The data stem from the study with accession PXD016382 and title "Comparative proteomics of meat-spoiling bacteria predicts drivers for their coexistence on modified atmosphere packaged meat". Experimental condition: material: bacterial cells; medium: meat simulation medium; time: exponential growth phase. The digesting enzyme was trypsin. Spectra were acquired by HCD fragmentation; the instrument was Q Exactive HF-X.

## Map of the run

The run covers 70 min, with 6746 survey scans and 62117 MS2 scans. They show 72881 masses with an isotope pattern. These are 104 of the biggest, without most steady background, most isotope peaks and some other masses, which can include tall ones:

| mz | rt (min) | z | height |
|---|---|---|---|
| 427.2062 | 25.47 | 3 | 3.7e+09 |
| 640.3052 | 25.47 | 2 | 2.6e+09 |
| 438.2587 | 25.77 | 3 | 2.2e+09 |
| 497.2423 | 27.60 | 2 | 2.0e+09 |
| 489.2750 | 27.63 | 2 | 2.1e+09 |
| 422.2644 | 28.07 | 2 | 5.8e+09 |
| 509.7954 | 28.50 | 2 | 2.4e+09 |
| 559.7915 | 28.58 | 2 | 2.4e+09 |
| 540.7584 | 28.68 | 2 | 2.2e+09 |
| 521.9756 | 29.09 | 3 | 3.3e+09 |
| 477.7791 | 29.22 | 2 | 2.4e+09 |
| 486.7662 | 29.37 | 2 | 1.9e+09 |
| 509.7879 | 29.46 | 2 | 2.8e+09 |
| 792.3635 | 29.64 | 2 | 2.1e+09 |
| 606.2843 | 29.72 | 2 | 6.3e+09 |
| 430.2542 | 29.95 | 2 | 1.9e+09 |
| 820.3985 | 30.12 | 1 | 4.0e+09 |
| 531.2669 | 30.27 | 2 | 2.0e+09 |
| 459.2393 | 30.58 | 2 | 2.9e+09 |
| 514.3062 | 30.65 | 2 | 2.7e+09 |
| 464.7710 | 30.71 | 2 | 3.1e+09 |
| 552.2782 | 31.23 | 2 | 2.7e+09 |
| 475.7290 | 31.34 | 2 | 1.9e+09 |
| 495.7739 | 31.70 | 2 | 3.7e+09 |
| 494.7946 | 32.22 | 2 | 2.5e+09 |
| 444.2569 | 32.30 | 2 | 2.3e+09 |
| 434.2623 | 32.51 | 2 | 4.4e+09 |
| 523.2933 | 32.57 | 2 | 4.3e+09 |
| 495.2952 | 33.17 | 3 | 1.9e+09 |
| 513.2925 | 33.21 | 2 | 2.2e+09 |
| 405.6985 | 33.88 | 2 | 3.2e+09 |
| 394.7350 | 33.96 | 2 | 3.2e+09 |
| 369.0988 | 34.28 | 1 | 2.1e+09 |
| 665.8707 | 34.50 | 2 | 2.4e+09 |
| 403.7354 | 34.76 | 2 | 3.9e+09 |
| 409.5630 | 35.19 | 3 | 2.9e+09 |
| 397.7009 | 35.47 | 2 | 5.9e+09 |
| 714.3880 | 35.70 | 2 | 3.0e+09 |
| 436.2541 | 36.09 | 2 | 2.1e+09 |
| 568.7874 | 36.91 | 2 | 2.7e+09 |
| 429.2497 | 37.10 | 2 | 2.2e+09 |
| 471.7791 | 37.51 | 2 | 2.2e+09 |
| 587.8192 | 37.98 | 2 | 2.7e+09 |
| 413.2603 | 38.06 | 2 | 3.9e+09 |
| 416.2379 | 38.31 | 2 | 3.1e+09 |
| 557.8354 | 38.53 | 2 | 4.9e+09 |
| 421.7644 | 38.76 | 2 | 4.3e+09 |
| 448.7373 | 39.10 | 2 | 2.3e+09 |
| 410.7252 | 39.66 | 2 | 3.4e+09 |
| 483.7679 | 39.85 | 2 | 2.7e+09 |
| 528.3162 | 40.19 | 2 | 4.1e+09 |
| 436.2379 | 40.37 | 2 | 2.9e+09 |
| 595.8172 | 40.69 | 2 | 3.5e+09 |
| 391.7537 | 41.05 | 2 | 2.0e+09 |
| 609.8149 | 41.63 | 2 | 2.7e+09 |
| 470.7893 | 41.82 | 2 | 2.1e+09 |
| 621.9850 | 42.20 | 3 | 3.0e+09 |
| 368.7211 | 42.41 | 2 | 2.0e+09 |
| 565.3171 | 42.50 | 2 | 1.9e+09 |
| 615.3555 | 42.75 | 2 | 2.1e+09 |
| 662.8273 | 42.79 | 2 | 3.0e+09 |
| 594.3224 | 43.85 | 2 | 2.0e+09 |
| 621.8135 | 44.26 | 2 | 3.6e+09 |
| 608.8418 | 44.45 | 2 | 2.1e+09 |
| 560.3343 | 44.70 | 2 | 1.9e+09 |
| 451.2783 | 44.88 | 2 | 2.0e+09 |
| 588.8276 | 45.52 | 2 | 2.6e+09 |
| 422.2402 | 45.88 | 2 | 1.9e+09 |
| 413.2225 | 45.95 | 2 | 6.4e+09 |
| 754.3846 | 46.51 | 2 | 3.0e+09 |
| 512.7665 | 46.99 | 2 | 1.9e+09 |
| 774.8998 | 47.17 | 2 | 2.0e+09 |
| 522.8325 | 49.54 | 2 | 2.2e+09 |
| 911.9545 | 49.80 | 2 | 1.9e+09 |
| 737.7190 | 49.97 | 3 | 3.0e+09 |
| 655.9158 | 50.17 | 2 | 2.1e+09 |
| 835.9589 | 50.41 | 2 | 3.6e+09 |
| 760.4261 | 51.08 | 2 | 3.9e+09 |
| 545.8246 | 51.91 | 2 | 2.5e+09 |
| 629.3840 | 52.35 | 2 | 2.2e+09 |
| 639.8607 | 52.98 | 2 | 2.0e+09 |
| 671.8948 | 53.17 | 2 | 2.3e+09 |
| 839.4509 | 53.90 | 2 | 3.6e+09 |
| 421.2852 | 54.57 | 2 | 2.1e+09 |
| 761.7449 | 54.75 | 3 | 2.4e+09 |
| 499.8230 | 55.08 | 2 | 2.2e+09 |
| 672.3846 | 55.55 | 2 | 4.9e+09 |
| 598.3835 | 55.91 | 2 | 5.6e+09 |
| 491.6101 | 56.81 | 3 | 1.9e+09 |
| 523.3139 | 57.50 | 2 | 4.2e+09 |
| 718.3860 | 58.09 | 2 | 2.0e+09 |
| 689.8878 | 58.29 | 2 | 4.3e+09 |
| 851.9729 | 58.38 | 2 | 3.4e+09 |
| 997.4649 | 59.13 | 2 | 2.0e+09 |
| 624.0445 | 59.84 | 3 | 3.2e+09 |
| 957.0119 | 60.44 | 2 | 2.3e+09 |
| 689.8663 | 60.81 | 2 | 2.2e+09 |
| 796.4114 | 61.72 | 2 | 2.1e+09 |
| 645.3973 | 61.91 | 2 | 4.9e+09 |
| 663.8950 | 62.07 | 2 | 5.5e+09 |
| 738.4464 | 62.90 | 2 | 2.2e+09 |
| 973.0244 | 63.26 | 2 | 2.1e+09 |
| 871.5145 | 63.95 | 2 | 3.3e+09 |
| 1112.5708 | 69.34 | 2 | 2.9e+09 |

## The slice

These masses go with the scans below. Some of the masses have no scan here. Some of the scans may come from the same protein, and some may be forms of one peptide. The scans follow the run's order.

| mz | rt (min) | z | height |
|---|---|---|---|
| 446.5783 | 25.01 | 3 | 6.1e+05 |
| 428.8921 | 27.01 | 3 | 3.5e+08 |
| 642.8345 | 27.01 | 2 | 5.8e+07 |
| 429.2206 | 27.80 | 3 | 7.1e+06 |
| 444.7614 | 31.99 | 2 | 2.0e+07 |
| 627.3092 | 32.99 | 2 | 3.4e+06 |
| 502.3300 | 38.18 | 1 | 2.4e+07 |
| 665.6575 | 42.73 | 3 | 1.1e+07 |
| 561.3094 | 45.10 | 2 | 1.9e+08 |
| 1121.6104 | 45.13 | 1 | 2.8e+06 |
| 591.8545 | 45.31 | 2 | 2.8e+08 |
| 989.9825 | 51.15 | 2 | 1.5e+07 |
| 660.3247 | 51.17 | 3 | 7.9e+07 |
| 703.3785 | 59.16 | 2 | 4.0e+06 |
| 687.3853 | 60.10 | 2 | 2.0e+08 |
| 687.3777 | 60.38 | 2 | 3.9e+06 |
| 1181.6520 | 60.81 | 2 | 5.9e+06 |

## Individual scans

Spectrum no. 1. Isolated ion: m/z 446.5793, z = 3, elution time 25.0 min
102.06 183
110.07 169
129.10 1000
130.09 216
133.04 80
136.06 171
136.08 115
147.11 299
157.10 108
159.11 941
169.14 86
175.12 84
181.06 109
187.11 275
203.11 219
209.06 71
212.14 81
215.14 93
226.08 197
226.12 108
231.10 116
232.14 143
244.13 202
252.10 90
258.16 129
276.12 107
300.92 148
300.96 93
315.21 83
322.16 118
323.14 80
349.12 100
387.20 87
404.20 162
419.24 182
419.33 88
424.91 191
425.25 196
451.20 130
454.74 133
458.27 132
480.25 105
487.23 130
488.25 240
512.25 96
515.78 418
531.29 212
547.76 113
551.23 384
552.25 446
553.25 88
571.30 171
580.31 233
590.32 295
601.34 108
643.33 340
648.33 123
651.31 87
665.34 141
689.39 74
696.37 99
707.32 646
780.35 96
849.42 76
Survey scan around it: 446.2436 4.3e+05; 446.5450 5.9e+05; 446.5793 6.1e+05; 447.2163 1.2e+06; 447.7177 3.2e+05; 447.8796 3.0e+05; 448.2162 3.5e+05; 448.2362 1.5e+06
Peptide matches: {"M[+15.9949]KLVC[+57.0215]VGKEEK selected as M+1": 0.75, "none of these": 0.25}
Matched peaks: 102.06 is imm E, 129.10 is y1-H2O, 130.09 is y1-NH3, 133.04 is imm C(cam), 147.11 is y1, 203.11 is y3++, 212.14 is b2-CH4SO, 424.91 is precursor-CH4SO+++, 425.25 is precursor-CH4SO+++ M+1, 531.29 is y9++, 590.32 is y5, 648.33 is b5, 689.39 is y6, 849.42 is y7

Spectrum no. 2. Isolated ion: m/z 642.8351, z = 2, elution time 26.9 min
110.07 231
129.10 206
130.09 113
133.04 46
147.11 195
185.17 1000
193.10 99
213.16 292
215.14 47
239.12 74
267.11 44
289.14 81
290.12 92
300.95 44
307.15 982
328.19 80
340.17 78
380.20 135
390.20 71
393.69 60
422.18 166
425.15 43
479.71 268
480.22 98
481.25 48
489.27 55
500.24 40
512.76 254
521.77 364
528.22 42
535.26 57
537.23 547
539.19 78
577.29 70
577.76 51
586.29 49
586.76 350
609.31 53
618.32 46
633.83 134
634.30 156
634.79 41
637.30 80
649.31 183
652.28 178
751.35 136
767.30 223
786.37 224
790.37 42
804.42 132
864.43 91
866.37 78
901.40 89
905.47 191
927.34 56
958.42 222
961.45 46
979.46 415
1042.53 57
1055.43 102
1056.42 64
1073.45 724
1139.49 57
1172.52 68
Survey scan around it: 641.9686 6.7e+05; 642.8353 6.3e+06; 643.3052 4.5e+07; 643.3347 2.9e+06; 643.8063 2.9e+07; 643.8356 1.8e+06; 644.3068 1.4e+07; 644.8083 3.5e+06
Peptide matches: {"LEHTSVEVNEK": 0.99}
Matched peaks: 110.07 is imm H, 129.10 is y1-H2O, 130.09 is y1-NH3, 147.11 is y1, 215.14 is a2, 380.20 is b3, 390.20 is y3, 481.25 is b4, 489.27 is y4, 512.76 is y9-H2O++, 521.77 is y9++, 577.29 is y10-H2O++, 586.29 is y10++, 618.32 is y5, 633.83 is precursor-H2O++, 804.42 is y7, 905.47 is y8, 1042.53 is y9
Likely co-fragmented peptide: LVDGDHNIDC[+57.0215]K, charge 2, m/z 643.31; its peaks: 213.16 is b2, 307.15 is y2, 328.19 is b3, 422.18 is y3, 500.24 is b5, 535.26 is y4, 637.30 is b6, 649.31 is y5, 751.35 is b7, 786.37 is y6, 864.43 is b8, 901.40 is y7, 958.42 is y8, 979.46 is b9, 1073.45 is y9, 1139.49 is b10, 1172.52 is y10

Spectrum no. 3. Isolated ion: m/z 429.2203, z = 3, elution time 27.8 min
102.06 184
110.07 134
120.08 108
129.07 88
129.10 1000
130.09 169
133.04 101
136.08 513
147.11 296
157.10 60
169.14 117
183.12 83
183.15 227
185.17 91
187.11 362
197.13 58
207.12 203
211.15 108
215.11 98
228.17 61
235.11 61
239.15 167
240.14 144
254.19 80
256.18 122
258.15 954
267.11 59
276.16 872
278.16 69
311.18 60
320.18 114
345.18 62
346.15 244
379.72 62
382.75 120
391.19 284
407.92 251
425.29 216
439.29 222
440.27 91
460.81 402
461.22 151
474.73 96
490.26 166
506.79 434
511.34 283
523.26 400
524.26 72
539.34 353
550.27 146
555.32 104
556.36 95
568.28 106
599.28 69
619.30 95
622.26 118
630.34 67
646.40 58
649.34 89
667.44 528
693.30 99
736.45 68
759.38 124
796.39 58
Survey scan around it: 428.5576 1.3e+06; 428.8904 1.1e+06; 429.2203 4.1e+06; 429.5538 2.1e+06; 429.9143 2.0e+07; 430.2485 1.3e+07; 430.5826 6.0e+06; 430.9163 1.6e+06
Against scan 2, the neutral mass is about 0.98 Da heavier. Recurring here: scan 2's y1. Shifted by that mass: scan 2's y3 to 391.19, y4 to 490.26, y5 to 619.30.
Peptide matches: {"LEHTSVEVN[+0.9840]EK": 0.99}
Matched peaks: 102.06 is imm E, 110.07 is imm H, 129.10 is y1-H2O, 130.09 is y1-NH3, 147.11 is y1, 258.15 is y2-H2O, 276.16 is y2, 391.19 is y3, 490.26 is y4, 550.27 is b5-H2O, 568.28 is b5, 619.30 is y5, 649.34 is b6-H2O, 796.39 is b7

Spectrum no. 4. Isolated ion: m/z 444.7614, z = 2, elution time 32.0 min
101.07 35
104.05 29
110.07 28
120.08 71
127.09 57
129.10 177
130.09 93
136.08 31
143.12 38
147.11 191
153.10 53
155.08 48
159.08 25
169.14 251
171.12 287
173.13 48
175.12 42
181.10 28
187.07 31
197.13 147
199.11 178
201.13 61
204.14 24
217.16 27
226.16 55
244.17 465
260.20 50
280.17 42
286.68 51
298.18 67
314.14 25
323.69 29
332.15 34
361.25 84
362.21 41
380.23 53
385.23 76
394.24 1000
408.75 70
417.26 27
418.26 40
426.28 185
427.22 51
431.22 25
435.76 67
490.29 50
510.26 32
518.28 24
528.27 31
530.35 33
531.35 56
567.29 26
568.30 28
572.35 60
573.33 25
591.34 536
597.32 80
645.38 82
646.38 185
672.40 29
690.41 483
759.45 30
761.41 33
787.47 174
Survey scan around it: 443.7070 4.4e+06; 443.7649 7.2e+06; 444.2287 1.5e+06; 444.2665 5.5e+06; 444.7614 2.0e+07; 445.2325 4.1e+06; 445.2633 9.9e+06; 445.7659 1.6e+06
Peptide matches: {"TPVTETLK": 0.99}
Matched peaks: 129.10 is y1-H2O, 130.09 is y1-NH3, 147.11 is y1, 169.14 is PV-CO internal, 171.12 is a2, 173.13 is VT-CO internal, 181.10 is b2-H2O, 197.13 is PV internal, 199.11 is b2, 201.13 is VT internal, 260.20 is y2, 280.17 is b3-H2O, 298.18 is b3, 314.14 is TET-H2O internal, 332.15 is TET internal, 361.25 is y3, 385.23 is y7-H2O++, 394.24 is y7++, 427.22 is PVTE internal, 431.22 is VTET internal, 435.76 is precursor-H2O++, 490.29 is y4, 510.26 is b5-H2O, 528.27 is b5, 573.33 is y5-H2O, 591.34 is y5, 672.40 is y6-H2O, 690.41 is y6, 787.47 is y7

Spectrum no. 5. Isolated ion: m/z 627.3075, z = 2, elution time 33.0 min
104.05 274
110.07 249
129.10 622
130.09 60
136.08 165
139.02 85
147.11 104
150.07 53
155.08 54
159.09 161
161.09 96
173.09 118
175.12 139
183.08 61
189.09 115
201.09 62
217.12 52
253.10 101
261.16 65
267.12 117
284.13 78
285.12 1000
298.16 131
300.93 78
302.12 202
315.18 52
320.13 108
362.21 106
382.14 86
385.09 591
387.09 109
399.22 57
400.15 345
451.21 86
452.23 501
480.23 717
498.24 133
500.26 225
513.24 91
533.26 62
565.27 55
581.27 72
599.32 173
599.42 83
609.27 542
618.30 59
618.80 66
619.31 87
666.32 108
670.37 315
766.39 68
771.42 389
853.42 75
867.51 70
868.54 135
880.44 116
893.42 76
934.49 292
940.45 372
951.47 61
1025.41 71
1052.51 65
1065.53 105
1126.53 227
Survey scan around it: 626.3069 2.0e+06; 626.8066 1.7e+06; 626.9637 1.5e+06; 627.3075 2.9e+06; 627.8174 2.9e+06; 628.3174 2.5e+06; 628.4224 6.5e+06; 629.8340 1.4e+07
Peptide matches: {"TSMYTAVTSHR": 0.99}
Matched peaks: 104.05 is imm M, 110.07 is imm H, 136.08 is imm Y, 161.09 is a2, 175.12 is y1, 189.09 is b2, 302.12 is b3-H2O, 320.13 is b3, 399.22 is y3, 500.26 is y4, 533.26 is y9++, 618.30 is precursor-H2O++, 618.80 is precursor-H2O++ M+1, 619.31 is precursor-H2O++ M+2, 670.37 is y6, 771.42 is y7, 934.49 is y8, 1065.53 is y9

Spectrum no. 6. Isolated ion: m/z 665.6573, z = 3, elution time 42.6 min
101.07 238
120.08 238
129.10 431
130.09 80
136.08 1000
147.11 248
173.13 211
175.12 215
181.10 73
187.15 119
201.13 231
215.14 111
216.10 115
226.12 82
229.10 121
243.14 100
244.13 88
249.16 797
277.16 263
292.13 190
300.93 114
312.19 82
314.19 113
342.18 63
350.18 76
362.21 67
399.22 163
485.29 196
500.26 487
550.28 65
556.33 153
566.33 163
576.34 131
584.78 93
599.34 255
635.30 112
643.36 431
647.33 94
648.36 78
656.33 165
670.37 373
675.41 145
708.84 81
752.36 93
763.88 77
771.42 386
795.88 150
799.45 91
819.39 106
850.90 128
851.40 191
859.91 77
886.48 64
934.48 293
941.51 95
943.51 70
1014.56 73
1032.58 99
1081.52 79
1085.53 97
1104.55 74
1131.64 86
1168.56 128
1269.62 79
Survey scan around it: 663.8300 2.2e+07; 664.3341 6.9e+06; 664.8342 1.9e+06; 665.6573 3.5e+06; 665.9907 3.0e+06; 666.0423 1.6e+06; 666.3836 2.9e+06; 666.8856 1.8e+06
Against scan 5, this peptide measures about 741.35 Da heavier. Recurring here: that scan's y1, y3, y4, y6, y7 and y8.
Peptide matches: {"IYQSSFTSM[+15.9949]YTAVTSHR": 0.99}
Matched peaks: 101.07 is imm Q, 120.08 is imm F, 136.08 is imm Y, 173.13 is VT-CO internal, 175.12 is y1, 201.13 is VT internal, 216.10 is QS internal, 249.16 is a2, 277.16 is b2, 292.13 is YQ internal, 399.22 is y3, 500.26 is y4, 584.78 is y10++, 599.34 is y5, 635.30 is y11++, 670.37 is y6, 708.84 is y12++, 752.36 is y13++, 763.88 is y14-CH4SO++, 771.42 is y7, 795.88 is y14++, 850.90 is y15-H2O++, 851.40 is y15-NH3++, 859.91 is y15++, 934.48 is y8, 1081.52 is y9, 1168.56 is y10, 1269.62 is y11

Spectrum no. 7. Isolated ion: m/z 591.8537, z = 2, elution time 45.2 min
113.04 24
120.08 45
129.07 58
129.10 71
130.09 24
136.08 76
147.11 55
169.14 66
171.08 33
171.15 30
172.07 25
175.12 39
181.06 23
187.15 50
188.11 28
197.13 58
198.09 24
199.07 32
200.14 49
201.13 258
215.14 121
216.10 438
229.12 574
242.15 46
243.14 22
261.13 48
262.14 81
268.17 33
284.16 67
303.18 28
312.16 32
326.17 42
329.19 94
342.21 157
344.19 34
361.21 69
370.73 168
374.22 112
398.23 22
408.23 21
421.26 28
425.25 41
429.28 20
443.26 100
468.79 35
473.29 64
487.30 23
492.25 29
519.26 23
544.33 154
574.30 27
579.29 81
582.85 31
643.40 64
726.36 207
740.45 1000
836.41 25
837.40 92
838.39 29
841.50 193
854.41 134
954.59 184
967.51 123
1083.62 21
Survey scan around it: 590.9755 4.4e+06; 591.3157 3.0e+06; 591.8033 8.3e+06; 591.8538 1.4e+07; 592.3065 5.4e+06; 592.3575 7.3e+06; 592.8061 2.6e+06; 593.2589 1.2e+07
Peptide matches: {"VELTPVAVAAGR": 0.99}
Matched peaks: 129.07 is AG internal, 169.14 is PV-CO internal, 175.12 is y1, 187.15 is LT-CO internal, 197.13 is PV internal, 201.13 is a2, 215.14 is LT internal, 229.12 is b2, 242.15 is AVA internal, 243.14 is EL internal, 268.17 is PVA internal, 303.18 is y3, 326.17 is ELT-H2O internal, 342.21 is b3, 344.19 is ELT internal, 370.73 is y8++, 374.22 is y4, 421.26 is y9++, 425.25 is b4-H2O, 443.26 is b4, 468.79 is y10-H2O++, 473.29 is y5, 544.33 is y6, 582.85 is precursor-H2O++, 643.40 is y7, 740.45 is y8, 841.50 is y9, 954.59 is y10, 1083.62 is y11
Likely co-fragmented peptide: TNIQFSMVDK, charge 2, m/z 591.80; its peaks: 147.11 is y1, 216.10 is b2, 262.14 is y2, 329.19 is b3, 492.25 is y4, 579.29 is y5, 726.36 is y6, 967.51 is y8

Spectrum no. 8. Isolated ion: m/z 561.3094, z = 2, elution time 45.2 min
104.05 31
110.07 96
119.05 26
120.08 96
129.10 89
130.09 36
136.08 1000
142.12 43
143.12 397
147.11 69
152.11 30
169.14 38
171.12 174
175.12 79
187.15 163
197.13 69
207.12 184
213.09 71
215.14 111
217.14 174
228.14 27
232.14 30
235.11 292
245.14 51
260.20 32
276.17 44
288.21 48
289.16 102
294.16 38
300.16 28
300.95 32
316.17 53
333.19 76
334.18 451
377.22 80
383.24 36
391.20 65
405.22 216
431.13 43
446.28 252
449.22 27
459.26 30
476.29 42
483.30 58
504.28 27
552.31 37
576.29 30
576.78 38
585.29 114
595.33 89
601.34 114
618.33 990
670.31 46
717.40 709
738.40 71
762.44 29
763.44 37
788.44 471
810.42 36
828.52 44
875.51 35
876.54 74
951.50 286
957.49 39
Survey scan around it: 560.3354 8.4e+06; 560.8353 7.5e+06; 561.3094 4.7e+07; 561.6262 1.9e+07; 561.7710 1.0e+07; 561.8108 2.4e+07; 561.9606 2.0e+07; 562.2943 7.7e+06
Peptide matches: {"GIYAVGDITGR": 0.99}
Matched peaks: 136.08 is imm Y, 143.12 is a2, 171.12 is b2, 175.12 is y1, 187.15 is IT-CO internal, 197.13 is IT-H2O internal, 207.12 is YA-CO internal, 215.14 is IT internal, 228.14 is AVG internal, 232.14 is y2, 235.11 is YA internal, 316.17 is b3-H2O, 333.19 is y3, 334.18 is b3, 377.22 is a4, 391.20 is YAVG internal, 405.22 is b4, 446.28 is y4, 476.29 is a5, 504.28 is b5, 552.31 is precursor-H2O++, 618.33 is y6, 717.40 is y7, 788.44 is y8, 951.50 is y9

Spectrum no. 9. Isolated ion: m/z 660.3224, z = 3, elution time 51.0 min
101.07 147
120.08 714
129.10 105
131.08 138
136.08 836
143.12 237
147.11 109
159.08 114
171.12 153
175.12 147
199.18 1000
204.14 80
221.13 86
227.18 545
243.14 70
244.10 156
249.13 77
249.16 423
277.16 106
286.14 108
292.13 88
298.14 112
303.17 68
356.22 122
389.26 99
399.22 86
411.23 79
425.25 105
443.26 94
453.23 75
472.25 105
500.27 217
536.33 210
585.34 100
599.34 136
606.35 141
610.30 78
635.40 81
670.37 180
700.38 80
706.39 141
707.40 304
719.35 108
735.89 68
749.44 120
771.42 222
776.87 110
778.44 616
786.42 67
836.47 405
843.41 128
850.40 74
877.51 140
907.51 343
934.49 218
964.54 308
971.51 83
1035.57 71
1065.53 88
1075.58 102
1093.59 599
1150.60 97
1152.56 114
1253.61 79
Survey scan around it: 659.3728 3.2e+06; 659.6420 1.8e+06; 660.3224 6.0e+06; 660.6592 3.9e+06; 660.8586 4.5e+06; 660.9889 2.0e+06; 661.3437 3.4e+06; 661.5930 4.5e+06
Relative to scan 6, this peptide measures about 16.00 Da lighter. Recurring here: that scan's b2, y1, y3, y4, y5, y6, y7 and y8. Shifted by that mass: scan 6's y9 to 1065.53, y10 to 1152.56, y11 to 1253.61.
Peptide matches: {"IYQSSFTSMYTAVTSHR": 0.99}
Matched peaks: 101.07 is imm Q, 120.08 is imm F, 136.08 is imm Y, 175.12 is y1, 249.16 is a2, 277.16 is b2, 399.22 is y3, 500.27 is y4, 599.34 is y5, 670.37 is y6, 771.42 is y7, 934.49 is y8, 1065.53 is y9, 1152.56 is y10, 1253.61 is y11

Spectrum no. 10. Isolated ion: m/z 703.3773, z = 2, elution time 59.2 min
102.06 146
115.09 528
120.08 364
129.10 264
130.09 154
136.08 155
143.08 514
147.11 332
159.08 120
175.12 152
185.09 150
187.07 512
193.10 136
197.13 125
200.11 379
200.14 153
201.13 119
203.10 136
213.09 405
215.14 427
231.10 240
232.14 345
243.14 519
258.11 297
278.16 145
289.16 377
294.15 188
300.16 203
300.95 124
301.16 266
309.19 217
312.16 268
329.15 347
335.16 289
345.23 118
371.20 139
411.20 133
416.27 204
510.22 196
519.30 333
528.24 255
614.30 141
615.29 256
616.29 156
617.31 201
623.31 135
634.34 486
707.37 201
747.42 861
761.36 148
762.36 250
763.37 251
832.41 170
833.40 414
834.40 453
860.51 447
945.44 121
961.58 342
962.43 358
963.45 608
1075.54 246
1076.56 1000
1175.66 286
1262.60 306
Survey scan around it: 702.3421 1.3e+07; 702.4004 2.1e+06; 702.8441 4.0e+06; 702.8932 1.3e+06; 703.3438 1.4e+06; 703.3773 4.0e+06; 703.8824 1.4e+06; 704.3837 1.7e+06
Peptide matches: {"ETVDTLIW[+31.9898]AIGR": 0.90}
Matched peaks: 102.06 is a1, 175.12 is y1, 203.10 is a2, 213.09 is b2-H2O, 231.10 is b2, 232.14 is y2, 312.16 is b3-H2O, 345.23 is y3, 416.27 is y4, 528.24 is b5-H2O, 617.31 is y5-NH3, 634.34 is y5, 747.42 is y6, 860.51 is y7, 1175.66 is y10

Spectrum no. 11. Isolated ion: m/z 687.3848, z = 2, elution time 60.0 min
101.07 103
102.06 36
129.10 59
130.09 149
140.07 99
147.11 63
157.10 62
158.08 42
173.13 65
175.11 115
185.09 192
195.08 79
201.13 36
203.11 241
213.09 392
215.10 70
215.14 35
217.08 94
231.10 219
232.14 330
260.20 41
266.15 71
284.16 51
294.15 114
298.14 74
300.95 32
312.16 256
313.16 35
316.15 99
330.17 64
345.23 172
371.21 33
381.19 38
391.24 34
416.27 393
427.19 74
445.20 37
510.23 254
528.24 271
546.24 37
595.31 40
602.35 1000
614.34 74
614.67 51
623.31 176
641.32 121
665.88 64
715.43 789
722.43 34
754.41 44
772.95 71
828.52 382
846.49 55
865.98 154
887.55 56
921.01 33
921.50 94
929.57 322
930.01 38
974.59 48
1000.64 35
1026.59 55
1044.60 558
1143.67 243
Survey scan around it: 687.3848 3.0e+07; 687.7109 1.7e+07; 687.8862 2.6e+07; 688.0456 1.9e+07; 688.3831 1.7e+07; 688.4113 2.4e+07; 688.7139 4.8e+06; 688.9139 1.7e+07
Compared with scan 10, this peptide measures about 31.98 Da lighter. The peaks in common include scan 10's b2, y2, y3 and y4. Moved by the same mass: that scan's y5 to 602.35, y6 to 715.43, y7 to 828.52, y10 to 1143.67.
Peptide matches: {"ETVDTLIWAIGR": 0.99}
Matched peaks: 102.06 is a1, 173.13 is TV-CO internal, 201.13 is TV internal, 203.11 is a2, 213.09 is b2-H2O, 215.10 is VD internal, 215.14 is TL internal, 217.08 is DT internal, 231.10 is b2, 232.14 is y2, 298.14 is TVD-H2O internal, 312.16 is b3-H2O, 316.15 is TVD internal, 330.17 is b3, 345.23 is y3, 371.21 is IWA internal, 416.27 is y4, 427.19 is b4-H2O, 445.20 is b4, 528.24 is b5-H2O, 546.24 is b5, 602.35 is y5, 641.32 is b6-H2O, 715.43 is y6, 754.41 is b7-H2O, 828.52 is y7, 929.57 is y8, 1026.59 is y9-H2O, 1044.60 is y9, 1143.67 is y10

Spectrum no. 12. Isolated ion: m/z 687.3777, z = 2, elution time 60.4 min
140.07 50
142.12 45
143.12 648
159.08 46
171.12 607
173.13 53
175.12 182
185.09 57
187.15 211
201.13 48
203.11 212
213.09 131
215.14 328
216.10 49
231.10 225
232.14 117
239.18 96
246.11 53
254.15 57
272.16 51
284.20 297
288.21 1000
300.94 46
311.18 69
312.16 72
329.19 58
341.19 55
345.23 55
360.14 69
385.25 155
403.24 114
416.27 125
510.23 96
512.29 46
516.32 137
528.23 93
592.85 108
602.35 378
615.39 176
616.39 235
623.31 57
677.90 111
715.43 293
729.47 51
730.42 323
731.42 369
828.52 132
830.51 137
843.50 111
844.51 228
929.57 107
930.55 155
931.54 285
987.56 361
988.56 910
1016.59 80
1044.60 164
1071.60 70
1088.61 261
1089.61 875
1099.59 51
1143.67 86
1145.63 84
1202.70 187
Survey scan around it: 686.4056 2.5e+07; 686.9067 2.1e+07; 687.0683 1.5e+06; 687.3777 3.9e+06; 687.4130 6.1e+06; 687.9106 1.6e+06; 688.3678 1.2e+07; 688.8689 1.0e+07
The same precursor as scan 11 and at about the same time. The peaks in common include scan 11's y3, y4, y5, y6, y7, y8, y9 and y10.
Peptide matches: {"ETVDTLIWAIGR": 0.90}
Matched peaks: 175.12 is y1, 203.11 is a2, 213.09 is b2-H2O, 231.10 is b2, 232.14 is y2, 312.16 is b3-H2O, 345.23 is y3, 416.27 is y4, 528.23 is b5-H2O, 602.35 is y5, 715.43 is y6, 828.52 is y7, 929.57 is y8, 1044.60 is y9, 1143.67 is y10

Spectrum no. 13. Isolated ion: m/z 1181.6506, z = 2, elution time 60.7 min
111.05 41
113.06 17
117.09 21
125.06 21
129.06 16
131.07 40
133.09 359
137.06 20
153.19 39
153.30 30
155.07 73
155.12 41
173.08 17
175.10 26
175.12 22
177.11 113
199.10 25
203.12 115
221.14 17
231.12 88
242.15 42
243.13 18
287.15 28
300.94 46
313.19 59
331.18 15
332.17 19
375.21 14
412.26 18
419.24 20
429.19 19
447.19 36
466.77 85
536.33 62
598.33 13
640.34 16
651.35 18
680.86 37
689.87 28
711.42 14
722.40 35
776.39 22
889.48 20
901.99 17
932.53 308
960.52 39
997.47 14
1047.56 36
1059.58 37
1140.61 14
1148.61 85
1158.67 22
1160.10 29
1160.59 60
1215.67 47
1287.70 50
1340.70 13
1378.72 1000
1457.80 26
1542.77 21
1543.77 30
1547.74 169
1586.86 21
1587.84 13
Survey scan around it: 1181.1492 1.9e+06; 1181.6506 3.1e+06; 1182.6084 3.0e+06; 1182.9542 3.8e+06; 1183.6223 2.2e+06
Peptide matches: unknown

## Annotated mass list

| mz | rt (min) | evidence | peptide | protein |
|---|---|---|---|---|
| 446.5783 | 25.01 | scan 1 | M[+15.9949]KLVC[+57.0215]VGKEEK selected as M+1 (uncertain) | Glutathione reductase (A0A7Z8G5L4), if the peptide is right |
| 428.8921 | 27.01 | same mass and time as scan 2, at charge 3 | LEHTSVEVNEK | Glutathione reductase (A0A7Z8G5L4) |
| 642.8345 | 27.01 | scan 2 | LEHTSVEVNEK | Glutathione reductase (A0A7Z8G5L4) |
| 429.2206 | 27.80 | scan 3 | LEHTSVEVN[+0.9840]EK | Glutathione reductase (A0A7Z8G5L4) |
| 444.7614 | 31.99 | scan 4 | TPVTETLK | Glutathione reductase (A0A7Z8G5L4) |
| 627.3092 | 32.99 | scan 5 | TSMYTAVTSHR | Glutathione reductase (A0A7Z8G5L4) |
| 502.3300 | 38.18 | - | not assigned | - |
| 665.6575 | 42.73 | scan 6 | IYQSSFTSM[+15.9949]YTAVTSHR | Glutathione reductase (A0A7Z8G5L4) |
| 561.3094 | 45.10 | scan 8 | GIYAVGDITGR | Glutathione reductase (A0A7Z8G5L4) |
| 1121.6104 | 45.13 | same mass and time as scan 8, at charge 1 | GIYAVGDITGR | Glutathione reductase (A0A7Z8G5L4) |
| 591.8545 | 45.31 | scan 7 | VELTPVAVAAGR | Glutathione reductase (A0A7Z8G5L4) |
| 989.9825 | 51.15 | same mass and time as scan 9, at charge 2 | IYQSSFTSMYTAVTSHR | Glutathione reductase (A0A7Z8G5L4) |
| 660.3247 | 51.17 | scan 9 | IYQSSFTSMYTAVTSHR | Glutathione reductase (A0A7Z8G5L4) |
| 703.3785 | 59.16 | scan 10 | ETVDTLIW[+31.9898]AIGR | Glutathione reductase (A0A7Z8G5L4) |
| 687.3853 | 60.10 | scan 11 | ETVDTLIWAIGR | Glutathione reductase (A0A7Z8G5L4) |
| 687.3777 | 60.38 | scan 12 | ETVDTLIWAIGR | Glutathione reductase (A0A7Z8G5L4) |
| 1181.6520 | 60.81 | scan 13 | not assigned | - |

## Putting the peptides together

- Scans 2, 3, 4, 5, 6, 7, 8, 9, 10, 11 and 12: 7 peptides of Glutathione reductase (CKN69_06045, A0A7Z8G5L4). These scans cover residues 252-282, 297-319 and 369-385 of its 449 residues. Scan 1 may belong here too.